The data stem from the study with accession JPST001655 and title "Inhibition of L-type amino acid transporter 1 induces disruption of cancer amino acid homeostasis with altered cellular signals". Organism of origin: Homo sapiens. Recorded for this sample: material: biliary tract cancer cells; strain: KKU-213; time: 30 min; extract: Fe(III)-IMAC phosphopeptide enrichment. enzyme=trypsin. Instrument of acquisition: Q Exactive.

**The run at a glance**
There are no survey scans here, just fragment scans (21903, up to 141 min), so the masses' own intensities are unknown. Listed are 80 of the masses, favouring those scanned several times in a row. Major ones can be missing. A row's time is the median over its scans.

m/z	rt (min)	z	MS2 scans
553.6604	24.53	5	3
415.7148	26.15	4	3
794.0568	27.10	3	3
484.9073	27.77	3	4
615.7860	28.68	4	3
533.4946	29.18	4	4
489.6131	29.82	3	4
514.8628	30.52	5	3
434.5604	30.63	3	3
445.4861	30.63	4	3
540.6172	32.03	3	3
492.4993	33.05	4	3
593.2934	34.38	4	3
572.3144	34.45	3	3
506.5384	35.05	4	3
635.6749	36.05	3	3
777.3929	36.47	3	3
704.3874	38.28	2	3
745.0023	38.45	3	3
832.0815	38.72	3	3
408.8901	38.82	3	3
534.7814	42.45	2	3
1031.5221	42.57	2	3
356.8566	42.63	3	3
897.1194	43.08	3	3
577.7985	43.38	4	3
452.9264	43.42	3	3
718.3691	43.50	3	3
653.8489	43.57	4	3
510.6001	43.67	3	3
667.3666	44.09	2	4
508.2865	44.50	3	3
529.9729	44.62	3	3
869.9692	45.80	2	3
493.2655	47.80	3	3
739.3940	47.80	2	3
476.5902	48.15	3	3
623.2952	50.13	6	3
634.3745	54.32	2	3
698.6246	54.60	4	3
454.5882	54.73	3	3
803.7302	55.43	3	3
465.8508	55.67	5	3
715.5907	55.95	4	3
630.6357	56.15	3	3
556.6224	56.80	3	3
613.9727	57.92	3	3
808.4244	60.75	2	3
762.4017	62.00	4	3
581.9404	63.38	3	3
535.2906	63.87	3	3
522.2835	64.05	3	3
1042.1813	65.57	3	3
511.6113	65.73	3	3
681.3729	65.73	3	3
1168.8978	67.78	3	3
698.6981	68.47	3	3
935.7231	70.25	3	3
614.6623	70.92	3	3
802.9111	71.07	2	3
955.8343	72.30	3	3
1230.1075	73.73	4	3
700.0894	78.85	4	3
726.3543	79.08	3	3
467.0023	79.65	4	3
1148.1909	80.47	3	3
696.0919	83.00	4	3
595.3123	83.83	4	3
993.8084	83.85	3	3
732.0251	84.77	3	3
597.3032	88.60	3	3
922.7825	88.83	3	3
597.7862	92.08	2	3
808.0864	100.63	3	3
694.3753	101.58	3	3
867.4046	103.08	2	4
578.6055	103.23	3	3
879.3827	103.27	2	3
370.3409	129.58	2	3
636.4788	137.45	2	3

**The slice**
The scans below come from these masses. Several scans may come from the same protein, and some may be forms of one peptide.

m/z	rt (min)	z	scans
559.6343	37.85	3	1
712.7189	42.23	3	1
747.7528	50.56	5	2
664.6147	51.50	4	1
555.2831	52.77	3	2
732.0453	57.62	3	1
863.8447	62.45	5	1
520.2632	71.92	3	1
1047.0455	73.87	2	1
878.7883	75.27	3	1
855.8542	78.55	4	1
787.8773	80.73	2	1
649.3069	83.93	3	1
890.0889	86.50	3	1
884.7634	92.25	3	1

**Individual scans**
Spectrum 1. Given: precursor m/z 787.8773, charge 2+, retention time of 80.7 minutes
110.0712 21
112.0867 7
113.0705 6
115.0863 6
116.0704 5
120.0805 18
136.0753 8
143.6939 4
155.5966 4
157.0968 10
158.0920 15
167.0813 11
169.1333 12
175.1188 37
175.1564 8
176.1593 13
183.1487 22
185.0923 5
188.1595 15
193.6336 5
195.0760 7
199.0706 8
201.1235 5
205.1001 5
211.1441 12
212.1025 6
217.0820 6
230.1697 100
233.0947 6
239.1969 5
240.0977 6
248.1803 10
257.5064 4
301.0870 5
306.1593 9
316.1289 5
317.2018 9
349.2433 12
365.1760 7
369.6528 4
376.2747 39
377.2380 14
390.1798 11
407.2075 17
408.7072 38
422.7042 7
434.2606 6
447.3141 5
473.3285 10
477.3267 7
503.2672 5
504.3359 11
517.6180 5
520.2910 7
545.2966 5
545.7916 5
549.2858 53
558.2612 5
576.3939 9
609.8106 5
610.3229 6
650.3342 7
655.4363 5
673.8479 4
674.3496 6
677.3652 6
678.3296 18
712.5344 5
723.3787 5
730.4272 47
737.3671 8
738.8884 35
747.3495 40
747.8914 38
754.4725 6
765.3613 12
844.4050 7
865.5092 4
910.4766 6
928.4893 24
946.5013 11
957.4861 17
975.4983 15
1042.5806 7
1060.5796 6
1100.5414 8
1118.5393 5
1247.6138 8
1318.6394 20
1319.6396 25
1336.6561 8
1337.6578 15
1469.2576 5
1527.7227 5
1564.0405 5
Fragment matches:
ion	m/z
immonium R-NH3	112.0867
immonium F	120.0805
y_1-NH3+	158.0920
y_1+	175.1188
intact tag	230.1697
y_2+	306.1593
a_1+	349.2433
b_1+	377.2380
y_3-NH3+	390.1798
y_3+	407.2075
b_2+	434.2606
y_4-NH3+	503.2672
y_4+	520.2910
b_3+	549.2858
a_4+	650.3342
b_4+	678.3296
y_6+	730.4272
parent-H3PO4++	738.8884
b_5-H3PO4+	747.3495
b_6-H3PO4+	844.4050
y_8-H3PO4+	928.4893
b_7-H3PO4+	957.4861
y_10-H3PO4+	1100.5414
Possible peptides:
- (+229.16)-FGDES(+79.97)PLLTMR	99%

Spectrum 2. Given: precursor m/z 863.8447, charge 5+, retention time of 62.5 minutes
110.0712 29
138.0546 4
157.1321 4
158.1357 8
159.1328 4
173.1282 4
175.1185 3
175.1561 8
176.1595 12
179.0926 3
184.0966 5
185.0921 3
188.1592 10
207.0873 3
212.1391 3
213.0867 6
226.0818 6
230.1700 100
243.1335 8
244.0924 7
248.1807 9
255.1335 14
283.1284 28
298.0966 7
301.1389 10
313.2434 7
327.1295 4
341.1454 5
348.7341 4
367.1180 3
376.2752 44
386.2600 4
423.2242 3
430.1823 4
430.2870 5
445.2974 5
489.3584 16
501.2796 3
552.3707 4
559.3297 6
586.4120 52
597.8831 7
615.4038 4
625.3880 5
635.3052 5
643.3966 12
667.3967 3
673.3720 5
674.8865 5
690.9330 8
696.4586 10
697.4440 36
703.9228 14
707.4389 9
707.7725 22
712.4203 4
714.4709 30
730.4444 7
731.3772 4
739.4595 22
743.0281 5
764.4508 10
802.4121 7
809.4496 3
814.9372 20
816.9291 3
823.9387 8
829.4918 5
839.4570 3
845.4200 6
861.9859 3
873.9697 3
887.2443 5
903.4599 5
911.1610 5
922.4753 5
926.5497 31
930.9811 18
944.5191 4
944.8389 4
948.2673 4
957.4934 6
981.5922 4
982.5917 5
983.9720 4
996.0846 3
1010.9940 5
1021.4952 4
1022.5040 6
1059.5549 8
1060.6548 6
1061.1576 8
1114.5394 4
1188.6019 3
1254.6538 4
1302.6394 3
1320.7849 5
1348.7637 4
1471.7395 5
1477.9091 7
Fragment matches: no assignments
Possible peptides: no peptide assigned

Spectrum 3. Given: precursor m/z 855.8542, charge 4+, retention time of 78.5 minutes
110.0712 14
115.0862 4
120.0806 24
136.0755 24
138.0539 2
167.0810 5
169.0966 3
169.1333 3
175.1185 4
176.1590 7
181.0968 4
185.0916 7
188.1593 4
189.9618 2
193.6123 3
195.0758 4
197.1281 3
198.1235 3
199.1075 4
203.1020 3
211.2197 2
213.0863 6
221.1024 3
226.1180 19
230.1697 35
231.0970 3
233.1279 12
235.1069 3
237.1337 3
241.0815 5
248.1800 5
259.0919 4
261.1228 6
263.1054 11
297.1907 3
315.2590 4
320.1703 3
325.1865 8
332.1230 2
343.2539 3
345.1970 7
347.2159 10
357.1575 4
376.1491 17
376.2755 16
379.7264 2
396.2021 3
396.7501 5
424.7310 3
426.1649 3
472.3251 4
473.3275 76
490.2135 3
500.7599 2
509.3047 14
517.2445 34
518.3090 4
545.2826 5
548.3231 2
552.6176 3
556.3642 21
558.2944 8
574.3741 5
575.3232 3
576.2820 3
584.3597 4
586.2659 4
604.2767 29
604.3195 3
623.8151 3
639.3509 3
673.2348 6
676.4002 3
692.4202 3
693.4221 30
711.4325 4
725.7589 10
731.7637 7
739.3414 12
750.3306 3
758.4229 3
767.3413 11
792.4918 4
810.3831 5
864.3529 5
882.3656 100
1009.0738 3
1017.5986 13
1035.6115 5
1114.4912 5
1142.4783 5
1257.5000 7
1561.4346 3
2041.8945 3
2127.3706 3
Fragment matches:
ion	m/z
immonium H	110.0712
immonium F	120.0806
immonium Y	136.0755
DP-CO internal	185.0916
PQ-CO internal	198.1235
TE-CO internal	203.1020
DP internal	213.0863
PQ internal	226.1180
intact tag	230.1697
TE internal	231.0970
PY-CO internal	233.1279
VH internal	237.1337
EE-H2O internal	241.0815
EE internal	259.0919
PY internal	261.1228
PQV internal	325.1865
b_1+	345.1970
y_4-H3PO4++	347.2159
MPQ internal	357.1575
YDP internal	376.1491
y_1+	376.2755
y_4++	396.2021
y_5-H3PO4++	396.7501
YDF internal	426.1649
y_2+	473.3275
y_6-H2O++	500.7599
y_7-H3PO4++	509.3047
b_3+	517.2445
y_3-H3PO4+	556.3642
y_7++	558.2944
a_4+	576.2820
b_4-H2O+	586.2659
b_4+	604.2767
y_8++	623.8151
y_9-H3PO4++	639.3509
y_4-H3PO4+	693.4221
a_5+	739.3414
b_5+	767.3413
y_5-H3PO4+	792.4918
b_6-H2O+	864.3529
b_6+	882.3656
y_7-H3PO4+	1017.5986
a_8+	1114.4912
b_8+	1142.4783
b_9+	1257.5000
Possible peptides:
- (+229.16)-DGDSYDPYDFS(+79.97)DTEEEMPQVHT(+79.97)PK(+229.16)	55%
- (+229.16)-DGDSYDPYDFSDT(+79.97)EEEMPQVHT(+79.97)PK(+229.16)	40%
The peaks do not settle the modification site.

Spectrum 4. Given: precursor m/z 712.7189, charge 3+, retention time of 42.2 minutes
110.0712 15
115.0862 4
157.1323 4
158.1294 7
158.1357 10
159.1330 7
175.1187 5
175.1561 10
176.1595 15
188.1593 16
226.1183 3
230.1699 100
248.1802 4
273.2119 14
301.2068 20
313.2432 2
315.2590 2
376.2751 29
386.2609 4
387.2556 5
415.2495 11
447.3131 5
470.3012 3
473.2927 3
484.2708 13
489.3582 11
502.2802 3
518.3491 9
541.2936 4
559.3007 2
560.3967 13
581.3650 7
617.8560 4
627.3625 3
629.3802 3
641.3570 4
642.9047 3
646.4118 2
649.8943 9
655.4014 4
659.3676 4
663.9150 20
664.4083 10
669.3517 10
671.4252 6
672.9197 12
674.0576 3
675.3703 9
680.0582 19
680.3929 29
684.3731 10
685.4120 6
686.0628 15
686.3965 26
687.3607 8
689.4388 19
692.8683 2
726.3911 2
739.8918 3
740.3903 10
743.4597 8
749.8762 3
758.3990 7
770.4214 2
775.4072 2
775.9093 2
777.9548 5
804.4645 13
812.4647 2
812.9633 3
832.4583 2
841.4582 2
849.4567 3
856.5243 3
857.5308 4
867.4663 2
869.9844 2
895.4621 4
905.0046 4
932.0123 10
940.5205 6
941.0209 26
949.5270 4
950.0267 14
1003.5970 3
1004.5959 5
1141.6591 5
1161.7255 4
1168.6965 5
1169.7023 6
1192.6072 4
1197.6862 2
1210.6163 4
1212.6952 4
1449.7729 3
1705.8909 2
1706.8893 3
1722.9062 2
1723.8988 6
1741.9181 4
Fragment matches:
ion	m/z
immonium H	110.0712
intact tag	230.1699
a_1+	273.2119
b_1+	301.2068
y_1+	376.2751
a_2+	387.2556
b_2+	415.2495
b_3-H3PO4+	484.2708
y_2+	489.3582
b_4-H3PO4+	541.2936
y_3+	560.3967
y_6++	581.3650
b_8-H3PO4++	617.8560
y_7++	649.8943
b_5-H3PO4+	669.3517
y_4-H2O+	671.4252
b_9-H3PO4++	675.3703
parent-H3PO4+++	680.0582
parent-H3PO4+++ iso1	680.3929
y_8++	685.4120
y_4+	689.4388
b_10-H3PO4++	739.8918
b_6-H3PO4+	740.3903
b_11-H3PO4++	775.4072
b_11-H3PO4++ iso1	775.9093
y_10++	777.9548
y_5+	804.4645
y_11-H3PO4++	812.4647
y_11-H3PO4++ iso1	812.9633
y_6+	1161.7255
Possible peptides:
- (+229.16)-ANS(+79.97)GQAHK(+229.16)DEALK(+229.16)	99%

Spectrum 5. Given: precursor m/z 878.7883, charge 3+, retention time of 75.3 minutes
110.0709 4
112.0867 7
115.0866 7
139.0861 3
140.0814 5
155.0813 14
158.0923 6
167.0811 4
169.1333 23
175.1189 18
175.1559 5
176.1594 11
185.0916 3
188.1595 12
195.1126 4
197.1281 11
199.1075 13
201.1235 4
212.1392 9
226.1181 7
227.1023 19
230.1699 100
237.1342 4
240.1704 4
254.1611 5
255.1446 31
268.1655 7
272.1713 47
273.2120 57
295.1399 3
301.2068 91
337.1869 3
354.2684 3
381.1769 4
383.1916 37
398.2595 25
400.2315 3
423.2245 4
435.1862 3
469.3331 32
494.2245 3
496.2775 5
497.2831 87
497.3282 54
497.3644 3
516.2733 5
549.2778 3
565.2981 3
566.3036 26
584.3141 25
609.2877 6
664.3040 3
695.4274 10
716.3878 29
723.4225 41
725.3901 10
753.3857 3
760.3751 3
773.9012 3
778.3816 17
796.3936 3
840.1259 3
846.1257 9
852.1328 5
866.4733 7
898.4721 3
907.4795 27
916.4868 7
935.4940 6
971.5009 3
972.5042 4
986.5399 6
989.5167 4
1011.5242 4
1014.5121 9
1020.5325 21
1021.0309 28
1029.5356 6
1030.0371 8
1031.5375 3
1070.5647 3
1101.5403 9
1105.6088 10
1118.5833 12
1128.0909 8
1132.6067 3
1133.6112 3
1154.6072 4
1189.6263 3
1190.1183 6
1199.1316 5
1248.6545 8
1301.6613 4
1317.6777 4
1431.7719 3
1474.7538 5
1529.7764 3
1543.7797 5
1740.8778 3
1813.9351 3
Fragment matches:
ion	m/z
immonium R-NH3	112.0867
PG internal	155.0813
y_1-NH3+	158.0923
SP-H2O internal	167.0811
PV-CO internal	169.1333
y_1+	175.1189
SP internal	185.0916
PV internal	197.1281
PE-CO internal	199.1075
LS internal	201.1235
PQ internal	226.1181
PE internal	227.1023
intact tag	230.1699
y_2-H2O+	254.1611
y_2-NH3+	255.1446
PGL internal	268.1655
y_2+	272.1713
a_1+	273.2120
b_1+	301.2068
PEPG internal	381.1769
PGLD internal	383.1916
b_2+	398.2595
y_3+	400.2315
PVPE internal	423.2245
a_3+	469.3331
PGLDL internal	496.2775
y_4+	497.2831
b_3+	497.3282
y_9-H3PO4++	516.2733
y_5-H3PO4+	566.3036
PEPGLD internal	609.2877
a_5+	695.4274
y_13-H3PO4++	716.3878
b_5+	723.4225
y_14-H3PO4++	773.9012
y_7-H3PO4+	778.3816
parent-H3PO4+++	846.1257
y_17-H3PO4++	907.4795
y_9-H3PO4+	1031.5375
b_9+	1105.6088
parent++	1317.6777
y_13-H3PO4+	1431.7719
Possible peptides:
- (+229.16)-APVPEPGLDLSLSPRPDS(+79.97)PQPR	90%
- (+229.16)-APVPEPGLDLSLS(+79.97)PRPDSPQPR	5%
The peaks do not settle the modification site.

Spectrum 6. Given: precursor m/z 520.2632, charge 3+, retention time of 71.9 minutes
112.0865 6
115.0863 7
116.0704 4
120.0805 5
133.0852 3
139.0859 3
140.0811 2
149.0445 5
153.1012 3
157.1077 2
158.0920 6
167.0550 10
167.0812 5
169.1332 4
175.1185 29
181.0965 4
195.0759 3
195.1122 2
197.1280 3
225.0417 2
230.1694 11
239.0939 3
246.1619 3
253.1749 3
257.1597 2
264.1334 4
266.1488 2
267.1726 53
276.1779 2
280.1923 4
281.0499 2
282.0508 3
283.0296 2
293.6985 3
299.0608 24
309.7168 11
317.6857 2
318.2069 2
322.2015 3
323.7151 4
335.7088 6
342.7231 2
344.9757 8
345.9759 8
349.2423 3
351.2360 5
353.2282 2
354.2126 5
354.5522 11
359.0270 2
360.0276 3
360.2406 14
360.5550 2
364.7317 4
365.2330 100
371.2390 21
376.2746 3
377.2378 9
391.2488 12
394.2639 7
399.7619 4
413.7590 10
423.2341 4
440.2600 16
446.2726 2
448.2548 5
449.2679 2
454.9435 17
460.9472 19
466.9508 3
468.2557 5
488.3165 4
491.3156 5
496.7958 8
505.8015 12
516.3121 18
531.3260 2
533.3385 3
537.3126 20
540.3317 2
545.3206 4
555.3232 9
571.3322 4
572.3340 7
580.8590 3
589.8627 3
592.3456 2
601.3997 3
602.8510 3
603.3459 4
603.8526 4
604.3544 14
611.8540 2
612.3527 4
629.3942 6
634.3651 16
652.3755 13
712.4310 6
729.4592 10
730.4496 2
Fragment matches:
ion	m/z
immonium R-NH3	112.0865
immonium F	120.0805
y_1-H2O+	157.1077
y_1-NH3+	158.0920
PV-CO internal	169.1332
y_1+	175.1185
PP internal	195.1122
PV internal	197.1280
intact tag	230.1694
y_2-NH3+	257.1597
b_2++	267.1726
y_6-H3PO4++	317.6857
b_3++	323.7151
a_1+	349.2423
y_3-H2O+	353.2282
y_3-NH3+	354.2126
b_4-H3PO4++	365.2330
y_3+	371.2390
b_1+	377.2378
b_5-H3PO4++	413.7590
y_4-H3PO4+	440.2600
b_2-NH3+	516.3121
b_2+	533.3385
y_5-H3PO4+	537.3126
b_3-NH3+	629.3942
y_6-H3PO4+	634.3651
b_4-H3PO4+	729.4592
Possible peptides:
- (+229.16)-FRLT(+79.97)PPS(+79.97)PVR	99%

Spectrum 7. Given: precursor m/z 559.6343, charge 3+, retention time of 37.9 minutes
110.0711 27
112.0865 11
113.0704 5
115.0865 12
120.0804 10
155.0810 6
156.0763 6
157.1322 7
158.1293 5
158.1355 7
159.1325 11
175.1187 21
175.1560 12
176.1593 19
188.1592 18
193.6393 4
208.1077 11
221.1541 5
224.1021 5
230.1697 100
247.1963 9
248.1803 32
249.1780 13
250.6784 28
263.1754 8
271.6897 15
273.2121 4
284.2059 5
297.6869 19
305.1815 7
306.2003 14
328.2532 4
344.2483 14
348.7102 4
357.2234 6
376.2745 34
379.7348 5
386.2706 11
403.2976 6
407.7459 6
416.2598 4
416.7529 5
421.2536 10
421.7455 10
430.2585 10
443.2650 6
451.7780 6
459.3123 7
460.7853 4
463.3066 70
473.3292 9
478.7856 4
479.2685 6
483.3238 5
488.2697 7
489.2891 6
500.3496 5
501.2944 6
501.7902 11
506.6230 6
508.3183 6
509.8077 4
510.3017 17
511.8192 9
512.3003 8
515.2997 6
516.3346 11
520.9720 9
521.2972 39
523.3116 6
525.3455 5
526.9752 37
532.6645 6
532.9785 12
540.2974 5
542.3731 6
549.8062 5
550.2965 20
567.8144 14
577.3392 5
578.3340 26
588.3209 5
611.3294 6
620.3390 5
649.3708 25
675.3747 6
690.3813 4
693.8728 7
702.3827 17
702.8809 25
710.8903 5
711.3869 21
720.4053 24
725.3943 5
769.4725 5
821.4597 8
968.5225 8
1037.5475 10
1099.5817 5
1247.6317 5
Fragment matches:
ion	m/z
immonium R-NH3	112.0865
immonium F	120.0804
b_1++	193.6393
intact tag	230.1697
b_2-NH3++	263.1754
b_2++	271.6897
b_3-H3PO4++	306.2003
y_1+	376.2745
b_4-H3PO4++	379.7348
b_1+	386.2706
b_5-H3PO4++	430.2585
y_2+	463.3066
b_7-H3PO4++	501.2944
b_2-NH3+	525.3455
parent-H3PO4+++	526.9752
b_2+	542.3731
y_3+	578.3340
y_4+	649.3708
y_5+	720.4053
y_6+	821.4597
y_7+	968.5225
y_8-H3PO4+	1037.5475
Possible peptides:
- (+229.16)-RRS(+79.97)FTAADSK(+229.16)	99%

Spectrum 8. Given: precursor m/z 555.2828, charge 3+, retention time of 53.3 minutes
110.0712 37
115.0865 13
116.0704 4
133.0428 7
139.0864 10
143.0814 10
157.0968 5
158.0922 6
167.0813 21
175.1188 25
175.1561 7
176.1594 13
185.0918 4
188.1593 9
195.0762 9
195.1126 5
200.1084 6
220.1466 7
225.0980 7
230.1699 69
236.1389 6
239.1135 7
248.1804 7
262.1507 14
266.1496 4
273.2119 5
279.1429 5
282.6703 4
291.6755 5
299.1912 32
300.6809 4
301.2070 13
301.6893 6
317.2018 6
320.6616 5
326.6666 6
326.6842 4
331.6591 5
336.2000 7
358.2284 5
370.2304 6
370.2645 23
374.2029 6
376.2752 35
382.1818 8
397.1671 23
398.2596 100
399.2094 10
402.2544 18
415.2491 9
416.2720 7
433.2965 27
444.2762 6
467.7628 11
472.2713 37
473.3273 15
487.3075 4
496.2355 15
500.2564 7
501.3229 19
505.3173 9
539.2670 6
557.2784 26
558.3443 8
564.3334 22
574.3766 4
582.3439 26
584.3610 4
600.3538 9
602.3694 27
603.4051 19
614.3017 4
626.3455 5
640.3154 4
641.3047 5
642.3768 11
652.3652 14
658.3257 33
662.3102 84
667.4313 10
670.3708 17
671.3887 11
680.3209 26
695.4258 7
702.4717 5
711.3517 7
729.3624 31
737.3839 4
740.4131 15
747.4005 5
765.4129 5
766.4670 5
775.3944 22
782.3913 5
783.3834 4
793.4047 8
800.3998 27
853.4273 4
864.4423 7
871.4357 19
Fragment matches:
ion	m/z
immonium H	110.0712
AA-CO internal	115.0865
AA internal	143.0814
PS-CO internal	157.0968
y_1-NH3+	158.0922
PS-H2O internal	167.0813
y_1+	175.1188
PS internal	185.0918
y_3++	200.1084
HS internal	225.0980
intact tag	230.1699
TH internal	239.1135
y_2+	262.1507
y_5++	279.1429
y_6-H2O++	320.6616
y_3-NH3+	382.1818
b_1+	397.1671
b_2-H3PO4+	398.2596
y_3+	399.2094
b_2+	496.2355
y_4+	500.2564
y_5-H2O+	539.2670
y_5+	557.2784
b_4-H3PO4+	582.3439
y_6-H2O+	640.3154
y_6-NH3+	641.3047
y_6+	658.3257
b_4-H2O+	662.3102
b_4+	680.3209
b_5-H3PO4+	695.4258
y_7-H2O+	711.3517
y_7+	729.3624
a_5+	765.4129
b_6-H3PO4+	766.4670
b_5-H2O+	775.3944
y_8-H2O+	782.3913
b_5+	793.4047
y_8+	800.3998
y_9-H2O+	853.4273
b_6+	864.4423
y_9+	871.4357
Possible peptides:
- (+229.16)-S(+79.97)VPSIAAATGTHSR	99%

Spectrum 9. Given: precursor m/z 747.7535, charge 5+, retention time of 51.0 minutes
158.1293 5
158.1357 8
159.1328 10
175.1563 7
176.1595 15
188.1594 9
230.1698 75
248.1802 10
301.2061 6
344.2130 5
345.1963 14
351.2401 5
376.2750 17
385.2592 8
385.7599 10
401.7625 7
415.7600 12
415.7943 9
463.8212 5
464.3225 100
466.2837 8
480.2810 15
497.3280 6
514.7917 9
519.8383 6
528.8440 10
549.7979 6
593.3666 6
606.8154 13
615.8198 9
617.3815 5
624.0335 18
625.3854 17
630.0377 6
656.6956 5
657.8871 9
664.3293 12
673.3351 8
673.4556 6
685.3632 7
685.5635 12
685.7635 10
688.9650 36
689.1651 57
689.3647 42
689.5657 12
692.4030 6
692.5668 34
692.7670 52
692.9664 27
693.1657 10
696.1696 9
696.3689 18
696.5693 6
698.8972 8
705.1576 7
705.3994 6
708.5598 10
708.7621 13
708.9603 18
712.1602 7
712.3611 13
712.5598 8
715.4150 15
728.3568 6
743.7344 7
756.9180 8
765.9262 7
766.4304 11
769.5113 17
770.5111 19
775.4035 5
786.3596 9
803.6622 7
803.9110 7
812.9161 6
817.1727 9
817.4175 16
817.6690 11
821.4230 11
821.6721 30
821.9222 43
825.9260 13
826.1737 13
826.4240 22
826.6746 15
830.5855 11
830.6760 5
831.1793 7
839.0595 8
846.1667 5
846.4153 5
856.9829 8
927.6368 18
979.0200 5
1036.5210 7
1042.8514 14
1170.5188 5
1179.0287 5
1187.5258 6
Fragment matches: no assignments
Possible peptides: unassigned

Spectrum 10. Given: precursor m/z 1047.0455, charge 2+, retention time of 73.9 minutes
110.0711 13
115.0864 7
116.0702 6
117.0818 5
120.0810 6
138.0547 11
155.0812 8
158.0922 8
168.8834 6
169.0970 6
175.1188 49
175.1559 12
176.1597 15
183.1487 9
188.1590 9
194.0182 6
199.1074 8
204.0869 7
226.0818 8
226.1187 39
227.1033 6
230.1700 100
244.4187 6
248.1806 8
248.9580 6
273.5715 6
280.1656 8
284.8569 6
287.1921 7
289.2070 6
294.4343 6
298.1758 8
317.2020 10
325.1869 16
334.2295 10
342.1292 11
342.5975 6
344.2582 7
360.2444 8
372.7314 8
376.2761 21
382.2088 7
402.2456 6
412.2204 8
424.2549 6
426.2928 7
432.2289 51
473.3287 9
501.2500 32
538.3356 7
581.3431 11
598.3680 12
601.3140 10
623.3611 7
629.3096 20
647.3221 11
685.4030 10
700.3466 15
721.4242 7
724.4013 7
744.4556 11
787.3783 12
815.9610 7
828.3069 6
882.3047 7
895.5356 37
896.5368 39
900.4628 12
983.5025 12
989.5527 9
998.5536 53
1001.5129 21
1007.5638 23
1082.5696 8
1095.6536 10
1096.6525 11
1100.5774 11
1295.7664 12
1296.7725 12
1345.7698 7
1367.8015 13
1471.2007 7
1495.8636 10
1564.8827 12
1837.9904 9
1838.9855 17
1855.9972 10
Fragment matches:
ion	m/z
y_1-NH3+	158.0922
y_1+	175.1188
intact tag	230.1700
TVP-H2O internal	280.1656
a_1+	289.2070
TVP internal	298.1758
b_1+	317.2020
PQV internal	325.1869
SPQV internal	412.2204
PQVV internal	424.2549
b_2+	432.2289
b_3-H3PO4+	501.2500
y_5-NH3+	581.3431
y_5+	598.3680
b_4-H3PO4+	629.3096
y_6+	685.4030
b_5-H3PO4+	700.3466
b_6-H3PO4+	787.3783
y_8+	895.5356
y_8+ iso1	896.5368
b_7-H3PO4+	900.4628
b_8-H3PO4+	1001.5129
y_10+	1095.6536
y_10+ iso1	1096.6525
b_9-H3PO4+	1100.5774
y_12+	1295.7664
y_12+ iso1	1296.7725
Possible peptides:
- (+229.16)-SDS(+79.97)QASLTVPLSPQVVR	98%

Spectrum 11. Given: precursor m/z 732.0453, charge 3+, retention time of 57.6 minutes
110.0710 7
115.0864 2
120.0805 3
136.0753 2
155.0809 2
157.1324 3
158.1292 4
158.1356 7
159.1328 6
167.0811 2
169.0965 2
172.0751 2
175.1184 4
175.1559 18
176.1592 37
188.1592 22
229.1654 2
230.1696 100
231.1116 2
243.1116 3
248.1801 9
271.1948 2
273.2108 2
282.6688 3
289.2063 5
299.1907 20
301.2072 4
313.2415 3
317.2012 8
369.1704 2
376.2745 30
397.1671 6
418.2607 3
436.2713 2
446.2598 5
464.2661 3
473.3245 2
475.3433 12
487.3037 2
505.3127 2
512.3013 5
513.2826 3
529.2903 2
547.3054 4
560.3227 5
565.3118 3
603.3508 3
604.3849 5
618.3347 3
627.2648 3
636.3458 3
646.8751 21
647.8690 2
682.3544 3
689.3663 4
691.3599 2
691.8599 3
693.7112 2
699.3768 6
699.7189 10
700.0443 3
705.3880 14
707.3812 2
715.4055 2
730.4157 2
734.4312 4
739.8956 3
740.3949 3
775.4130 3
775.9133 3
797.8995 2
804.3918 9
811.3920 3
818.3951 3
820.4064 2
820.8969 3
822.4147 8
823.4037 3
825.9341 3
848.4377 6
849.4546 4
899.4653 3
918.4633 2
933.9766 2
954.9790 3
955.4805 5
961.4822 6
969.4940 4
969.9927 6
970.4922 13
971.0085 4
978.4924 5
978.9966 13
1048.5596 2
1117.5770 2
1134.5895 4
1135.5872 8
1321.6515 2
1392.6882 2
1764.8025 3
Fragment matches:
ion	m/z
immonium F	120.0805
intact tag	230.1696
a_1+	289.2063
b_1+	317.2012
y_1+	376.2745
a_2+	436.2713
b_2-H2O+	446.2598
b_2+	464.2661
y_2+	475.3433
b_3-H2O+	547.3054
b_3+	565.3118
y_6++	603.3508
y_3+	604.3849
b_4-H2O+	618.3347
b_4+	636.3458
b_9-H3PO4++	682.3544
b_5-H2O+	689.3663
parent-H3PO4+++	699.3768
b_5+	707.3812
y_4-H2O+	715.4055
b_6-H2O+	804.3918
b_11-H3PO4++	811.3920
b_6+	822.4147
y_5+	848.4377
Possible peptides:
- (+229.16)-SFTAADS(+79.97)K(+229.16)DEEVK(+229.16)	55%
- (+229.16)-SFT(+79.97)AADSK(+229.16)DEEVK(+229.16)	20%
- (+229.16)-S(+79.97)FTAADSK(+229.16)DEEVK(+229.16)	20%
The peaks do not settle the modification site.

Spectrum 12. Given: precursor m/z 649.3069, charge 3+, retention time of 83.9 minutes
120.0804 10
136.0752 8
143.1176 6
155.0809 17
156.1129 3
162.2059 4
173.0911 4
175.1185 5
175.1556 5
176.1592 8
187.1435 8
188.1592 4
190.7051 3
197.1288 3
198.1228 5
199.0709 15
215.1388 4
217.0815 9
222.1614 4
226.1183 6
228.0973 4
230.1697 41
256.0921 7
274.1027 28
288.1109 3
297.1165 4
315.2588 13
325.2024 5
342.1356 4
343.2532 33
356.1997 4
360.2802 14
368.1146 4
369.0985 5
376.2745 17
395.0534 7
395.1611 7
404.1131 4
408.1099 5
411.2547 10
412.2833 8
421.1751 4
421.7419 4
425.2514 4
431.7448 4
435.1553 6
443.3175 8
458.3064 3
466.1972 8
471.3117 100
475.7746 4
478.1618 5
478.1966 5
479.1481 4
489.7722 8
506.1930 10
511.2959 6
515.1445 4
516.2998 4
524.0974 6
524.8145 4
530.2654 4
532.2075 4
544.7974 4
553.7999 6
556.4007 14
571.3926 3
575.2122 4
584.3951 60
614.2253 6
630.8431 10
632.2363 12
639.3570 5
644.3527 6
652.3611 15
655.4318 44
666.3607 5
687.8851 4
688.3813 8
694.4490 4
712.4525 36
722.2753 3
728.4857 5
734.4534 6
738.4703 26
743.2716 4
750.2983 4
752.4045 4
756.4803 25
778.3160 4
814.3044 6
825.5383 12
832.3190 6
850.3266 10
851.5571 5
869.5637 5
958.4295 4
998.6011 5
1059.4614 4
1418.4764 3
Fragment matches: no assignments
Possible peptides: no reliable match

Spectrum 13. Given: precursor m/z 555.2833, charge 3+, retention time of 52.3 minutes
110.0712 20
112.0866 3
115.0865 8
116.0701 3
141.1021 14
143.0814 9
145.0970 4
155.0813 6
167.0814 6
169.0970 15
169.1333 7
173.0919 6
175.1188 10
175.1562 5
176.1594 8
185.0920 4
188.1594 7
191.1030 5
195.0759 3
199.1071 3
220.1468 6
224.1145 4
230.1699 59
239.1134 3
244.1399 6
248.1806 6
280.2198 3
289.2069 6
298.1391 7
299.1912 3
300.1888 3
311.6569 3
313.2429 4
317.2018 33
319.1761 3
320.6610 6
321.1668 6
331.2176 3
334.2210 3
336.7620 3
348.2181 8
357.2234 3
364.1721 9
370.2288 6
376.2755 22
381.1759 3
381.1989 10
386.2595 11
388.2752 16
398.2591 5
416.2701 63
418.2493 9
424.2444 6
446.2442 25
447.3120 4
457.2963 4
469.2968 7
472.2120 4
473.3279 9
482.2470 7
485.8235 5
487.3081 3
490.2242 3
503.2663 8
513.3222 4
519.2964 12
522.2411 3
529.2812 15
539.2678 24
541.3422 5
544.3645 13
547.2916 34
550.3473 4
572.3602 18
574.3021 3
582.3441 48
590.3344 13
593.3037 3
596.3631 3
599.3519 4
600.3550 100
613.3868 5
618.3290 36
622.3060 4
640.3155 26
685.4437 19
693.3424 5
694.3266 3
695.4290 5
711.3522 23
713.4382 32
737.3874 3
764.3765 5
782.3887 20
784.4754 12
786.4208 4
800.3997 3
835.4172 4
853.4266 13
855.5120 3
Fragment matches:
ion	m/z
immonium H	110.0712
immonium R-NH3	112.0866
AA-CO internal	115.0865
AA internal	143.0814
AT-CO internal	145.0970
AT-H2O internal	155.0813
PS-H2O internal	167.0814
AT internal	173.0919
y_1+	175.1188
PS internal	185.0920
y_3-H3PO4++	191.1030
intact tag	230.1699
TH internal	239.1134
y_2-H3PO4+	244.1399
a_1+	289.2069
b_1+	317.2018
y_6-H3PO4++	320.6610
y_3-H3PO4+	381.1989
a_2+	388.2752
b_2-H2O+	398.2591
b_2+	416.2701
y_4-H3PO4+	482.2470
b_3+	513.3222
y_5-H3PO4+	539.2678
a_4+	572.3602
b_4-H2O+	582.3441
b_4+	600.3550
y_6-H3PO4+	640.3155
a_5+	685.4437
b_5-H2O+	695.4290
y_7-H3PO4+	711.3522
b_5+	713.4382
y_8-H3PO4+	782.3887
b_6+	784.4754
y_9-H3PO4+	853.4266
b_7+	855.5120
Possible peptides:
- (+229.16)-SVPSIAAATGTHS(+79.97)R	99%

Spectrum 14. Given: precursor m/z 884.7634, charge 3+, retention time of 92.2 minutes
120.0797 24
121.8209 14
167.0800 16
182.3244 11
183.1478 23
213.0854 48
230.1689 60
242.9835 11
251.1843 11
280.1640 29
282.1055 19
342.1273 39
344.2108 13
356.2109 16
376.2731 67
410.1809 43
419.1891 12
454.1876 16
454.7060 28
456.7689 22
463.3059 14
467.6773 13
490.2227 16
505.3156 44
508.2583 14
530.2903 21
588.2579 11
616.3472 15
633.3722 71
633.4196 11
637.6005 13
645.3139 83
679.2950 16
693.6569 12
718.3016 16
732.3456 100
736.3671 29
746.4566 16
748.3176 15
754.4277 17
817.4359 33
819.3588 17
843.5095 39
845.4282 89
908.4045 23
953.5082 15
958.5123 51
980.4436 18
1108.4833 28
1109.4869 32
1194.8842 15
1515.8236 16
Fragment matches:
ion	m/z
PD internal	213.0854
intact tag	230.1689
PDE internal	342.1273
b_1+	344.2108
y_1+	376.2731
y_6-H3PO4++	456.7689
y_2+	505.3156
b_2+	530.2903
y_3-NH3+	616.3472
y_3+	633.3722
b_3+	645.3139
b_4+	732.3456
y_4+	746.4566
a_5+	817.4359
y_5+	843.5095
b_5+	845.4282
b_6+	958.5123
Possible peptides:
- (+229.16)-NWDSLIPDEMPDS(+79.97)PIQEK(+229.16)	99%

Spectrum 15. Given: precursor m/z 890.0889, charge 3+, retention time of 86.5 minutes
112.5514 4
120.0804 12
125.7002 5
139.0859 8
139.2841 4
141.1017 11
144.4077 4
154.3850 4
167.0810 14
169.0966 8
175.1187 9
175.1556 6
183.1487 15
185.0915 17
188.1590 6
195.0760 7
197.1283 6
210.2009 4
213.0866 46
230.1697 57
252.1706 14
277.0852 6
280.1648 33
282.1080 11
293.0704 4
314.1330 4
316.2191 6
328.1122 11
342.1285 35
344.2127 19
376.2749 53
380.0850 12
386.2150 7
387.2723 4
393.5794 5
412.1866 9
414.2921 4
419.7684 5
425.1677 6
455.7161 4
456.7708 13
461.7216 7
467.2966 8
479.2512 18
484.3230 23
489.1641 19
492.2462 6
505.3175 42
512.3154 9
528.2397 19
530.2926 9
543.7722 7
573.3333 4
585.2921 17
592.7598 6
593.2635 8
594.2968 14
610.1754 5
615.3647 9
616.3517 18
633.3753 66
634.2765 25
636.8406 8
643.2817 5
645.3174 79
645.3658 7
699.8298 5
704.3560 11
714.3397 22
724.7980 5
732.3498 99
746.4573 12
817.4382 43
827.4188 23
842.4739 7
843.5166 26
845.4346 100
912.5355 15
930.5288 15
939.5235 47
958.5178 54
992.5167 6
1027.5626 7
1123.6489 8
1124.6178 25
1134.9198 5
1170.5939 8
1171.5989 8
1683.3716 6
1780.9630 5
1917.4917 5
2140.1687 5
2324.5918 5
Relative to scan 14, this peptide measures about 15.98 Da heavier. Shared peaks include that scan's b_4+, b_5+, b_6+, y_1+, y_2+, y_3+, y_4+ and y_5+.
Fragment matches:
ion	m/z
PD-CO internal	185.0915
PD internal	213.0866
intact tag	230.1697
EM(+15.99) internal	277.0852
a_1+	316.2191
PDE internal	342.1285
b_1+	344.2127
y_1+	376.2749
PDS(+79.97) internal	380.0850
y_6-H3PO4++	456.7708
PDEM(+15.99) internal	489.1641
y_2+	505.3175
b_2+	530.2926
y_3-H2O+	615.3647
y_3-NH3+	616.3517
y_3+	633.3753
b_3+	645.3174
a_4+	704.3560
b_4-H2O+	714.3397
b_4+	732.3498
y_4+	746.4573
a_5+	817.4382
b_5-H2O+	827.4188
y_5+	843.5166
b_5+	845.4346
y_6-H3PO4+	912.5355
a_6+	930.5288
b_6+	958.5178
y_7-H3PO4+	1027.5626
y_8-H3PO4+	1124.6178
b_8+	1170.5939
b_8+ iso1	1171.5989
Possible peptides:
- (+229.16)-NWDSLIPDEM(+15.99)PDS(+79.97)PIQEK(+229.16)	99%

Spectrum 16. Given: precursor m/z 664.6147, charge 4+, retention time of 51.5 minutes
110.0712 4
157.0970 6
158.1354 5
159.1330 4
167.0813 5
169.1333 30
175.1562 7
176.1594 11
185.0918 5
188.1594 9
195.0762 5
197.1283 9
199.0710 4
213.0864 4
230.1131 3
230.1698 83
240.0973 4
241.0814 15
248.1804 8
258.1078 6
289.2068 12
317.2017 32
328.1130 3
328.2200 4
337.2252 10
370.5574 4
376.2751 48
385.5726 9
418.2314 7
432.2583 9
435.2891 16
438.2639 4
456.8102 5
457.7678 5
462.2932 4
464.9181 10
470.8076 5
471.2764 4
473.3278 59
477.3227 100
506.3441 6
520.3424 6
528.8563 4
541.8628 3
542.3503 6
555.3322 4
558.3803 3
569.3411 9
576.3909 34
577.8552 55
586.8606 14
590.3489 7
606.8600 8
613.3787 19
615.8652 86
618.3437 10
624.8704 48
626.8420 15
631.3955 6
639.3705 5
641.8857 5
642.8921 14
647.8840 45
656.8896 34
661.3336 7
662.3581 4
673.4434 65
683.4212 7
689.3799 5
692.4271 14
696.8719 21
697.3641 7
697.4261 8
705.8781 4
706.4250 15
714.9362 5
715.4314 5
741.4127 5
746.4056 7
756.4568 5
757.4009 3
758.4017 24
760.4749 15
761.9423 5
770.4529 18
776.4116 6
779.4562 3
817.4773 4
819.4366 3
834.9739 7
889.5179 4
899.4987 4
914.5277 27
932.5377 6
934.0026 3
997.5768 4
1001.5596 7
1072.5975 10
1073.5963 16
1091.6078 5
Fragment matches:
ion	m/z
intact tag	230.1698
y_4-H2O++	328.2200
y_4++	337.2252
y_1+	376.2751
b_7+++	418.2314
b_4-H3PO4++	435.2891
b_5-H3PO4++	470.8076
y_2+	477.3227
b_6-H3PO4++	520.3424
y_3-H2O+	558.3803
y_3+	576.3909
b_7-H3PO4++	577.8552
b_8-H3PO4++	613.3787
b_7++	626.8420
b_9-H3PO4++	656.8896
b_8++	662.3581
y_4+	673.4434
b_9-H2O++	696.8719
b_9-NH3++	697.3641
b_9++	705.8781
b_10-H3PO4++	706.4250
b_10-H2O++	746.4056
y_5+	760.4749
b_11-H3PO4++	770.4529
b_11++	819.4366
b_12-H3PO4++	834.9739
y_6+	889.5179
b_13-H3PO4++	899.4987
Possible peptides:
- (+229.16)-RK(+229.16)GS(+79.97)AVDASVQEESPVTK(+229.16)	99%

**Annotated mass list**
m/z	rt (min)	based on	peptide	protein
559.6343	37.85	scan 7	(+229.16)-RRS(+79.97)FTAADSK(+229.16)	SLC66A2
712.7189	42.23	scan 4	(+229.16)-ANS(+79.97)GQAHK(+229.16)DEALK(+229.16)	AMOTL1
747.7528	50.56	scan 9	not assigned	-
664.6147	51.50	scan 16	(+229.16)-RK(+229.16)GS(+79.97)AVDASVQEESPVTK(+229.16)	PCNT
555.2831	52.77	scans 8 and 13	(+229.16)-S(+79.97)VPSIAAATGTHSR	AMOTL1
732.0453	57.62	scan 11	(+229.16)-SFTAADS(+79.97)K(+229.16)DEEVK(+229.16) (site uncertain)	SLC66A2
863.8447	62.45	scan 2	not assigned	-
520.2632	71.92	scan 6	(+229.16)-FRLT(+79.97)PPS(+79.97)PVR	PPP1R35
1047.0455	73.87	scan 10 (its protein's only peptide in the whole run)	(+229.16)-SDS(+79.97)QASLTVPLSPQVVR	SMCR8 (rests on one peptide)
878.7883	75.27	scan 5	(+229.16)-APVPEPGLDLSLSPRPDS(+79.97)PQPR (site uncertain)	PPP1R35
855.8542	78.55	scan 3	(+229.16)-DGDSYDPYDFS(+79.97)DTEEEMPQVHT(+79.97)PK(+229.16) (site uncertain)	MCM3
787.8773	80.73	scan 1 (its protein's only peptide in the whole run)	(+229.16)-FGDES(+79.97)PLLTMR	BTBD7 (rests on one peptide)
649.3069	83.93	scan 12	not assigned	-
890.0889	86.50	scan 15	(+229.16)-NWDSLIPDEM(+15.99)PDS(+79.97)PIQEK(+229.16)	PCNT
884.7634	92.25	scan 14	(+229.16)-NWDSLIPDEMPDS(+79.97)PIQEK(+229.16)	PCNT

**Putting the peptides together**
- Scans 4, 8 and 13: 2 peptides of Angiomotin-like protein 1 (AMOTL1, Q8IY63). These scans cover residues 239-251 and 793-806 of its 956 residues.
- Scans 5 and 6: 2 peptides of Protein phosphatase 1 regulatory subunit 35 (PPP1R35, Q8TAP8). These scans cover residues 35-56 and 81-90 of its 253 residues.
- Scans 7 and 11: 2 peptides of Solute carrier family 66 member 2 (SLC66A2, Q8N2U9). These scans cover residues 108-122 of its 271 residues.
- Scans 14, 15 and 16: 2 peptides of Pericentrin (PCNT, O95613). These scans cover residues 41-58 and 2165-2182 of its 3336 residues.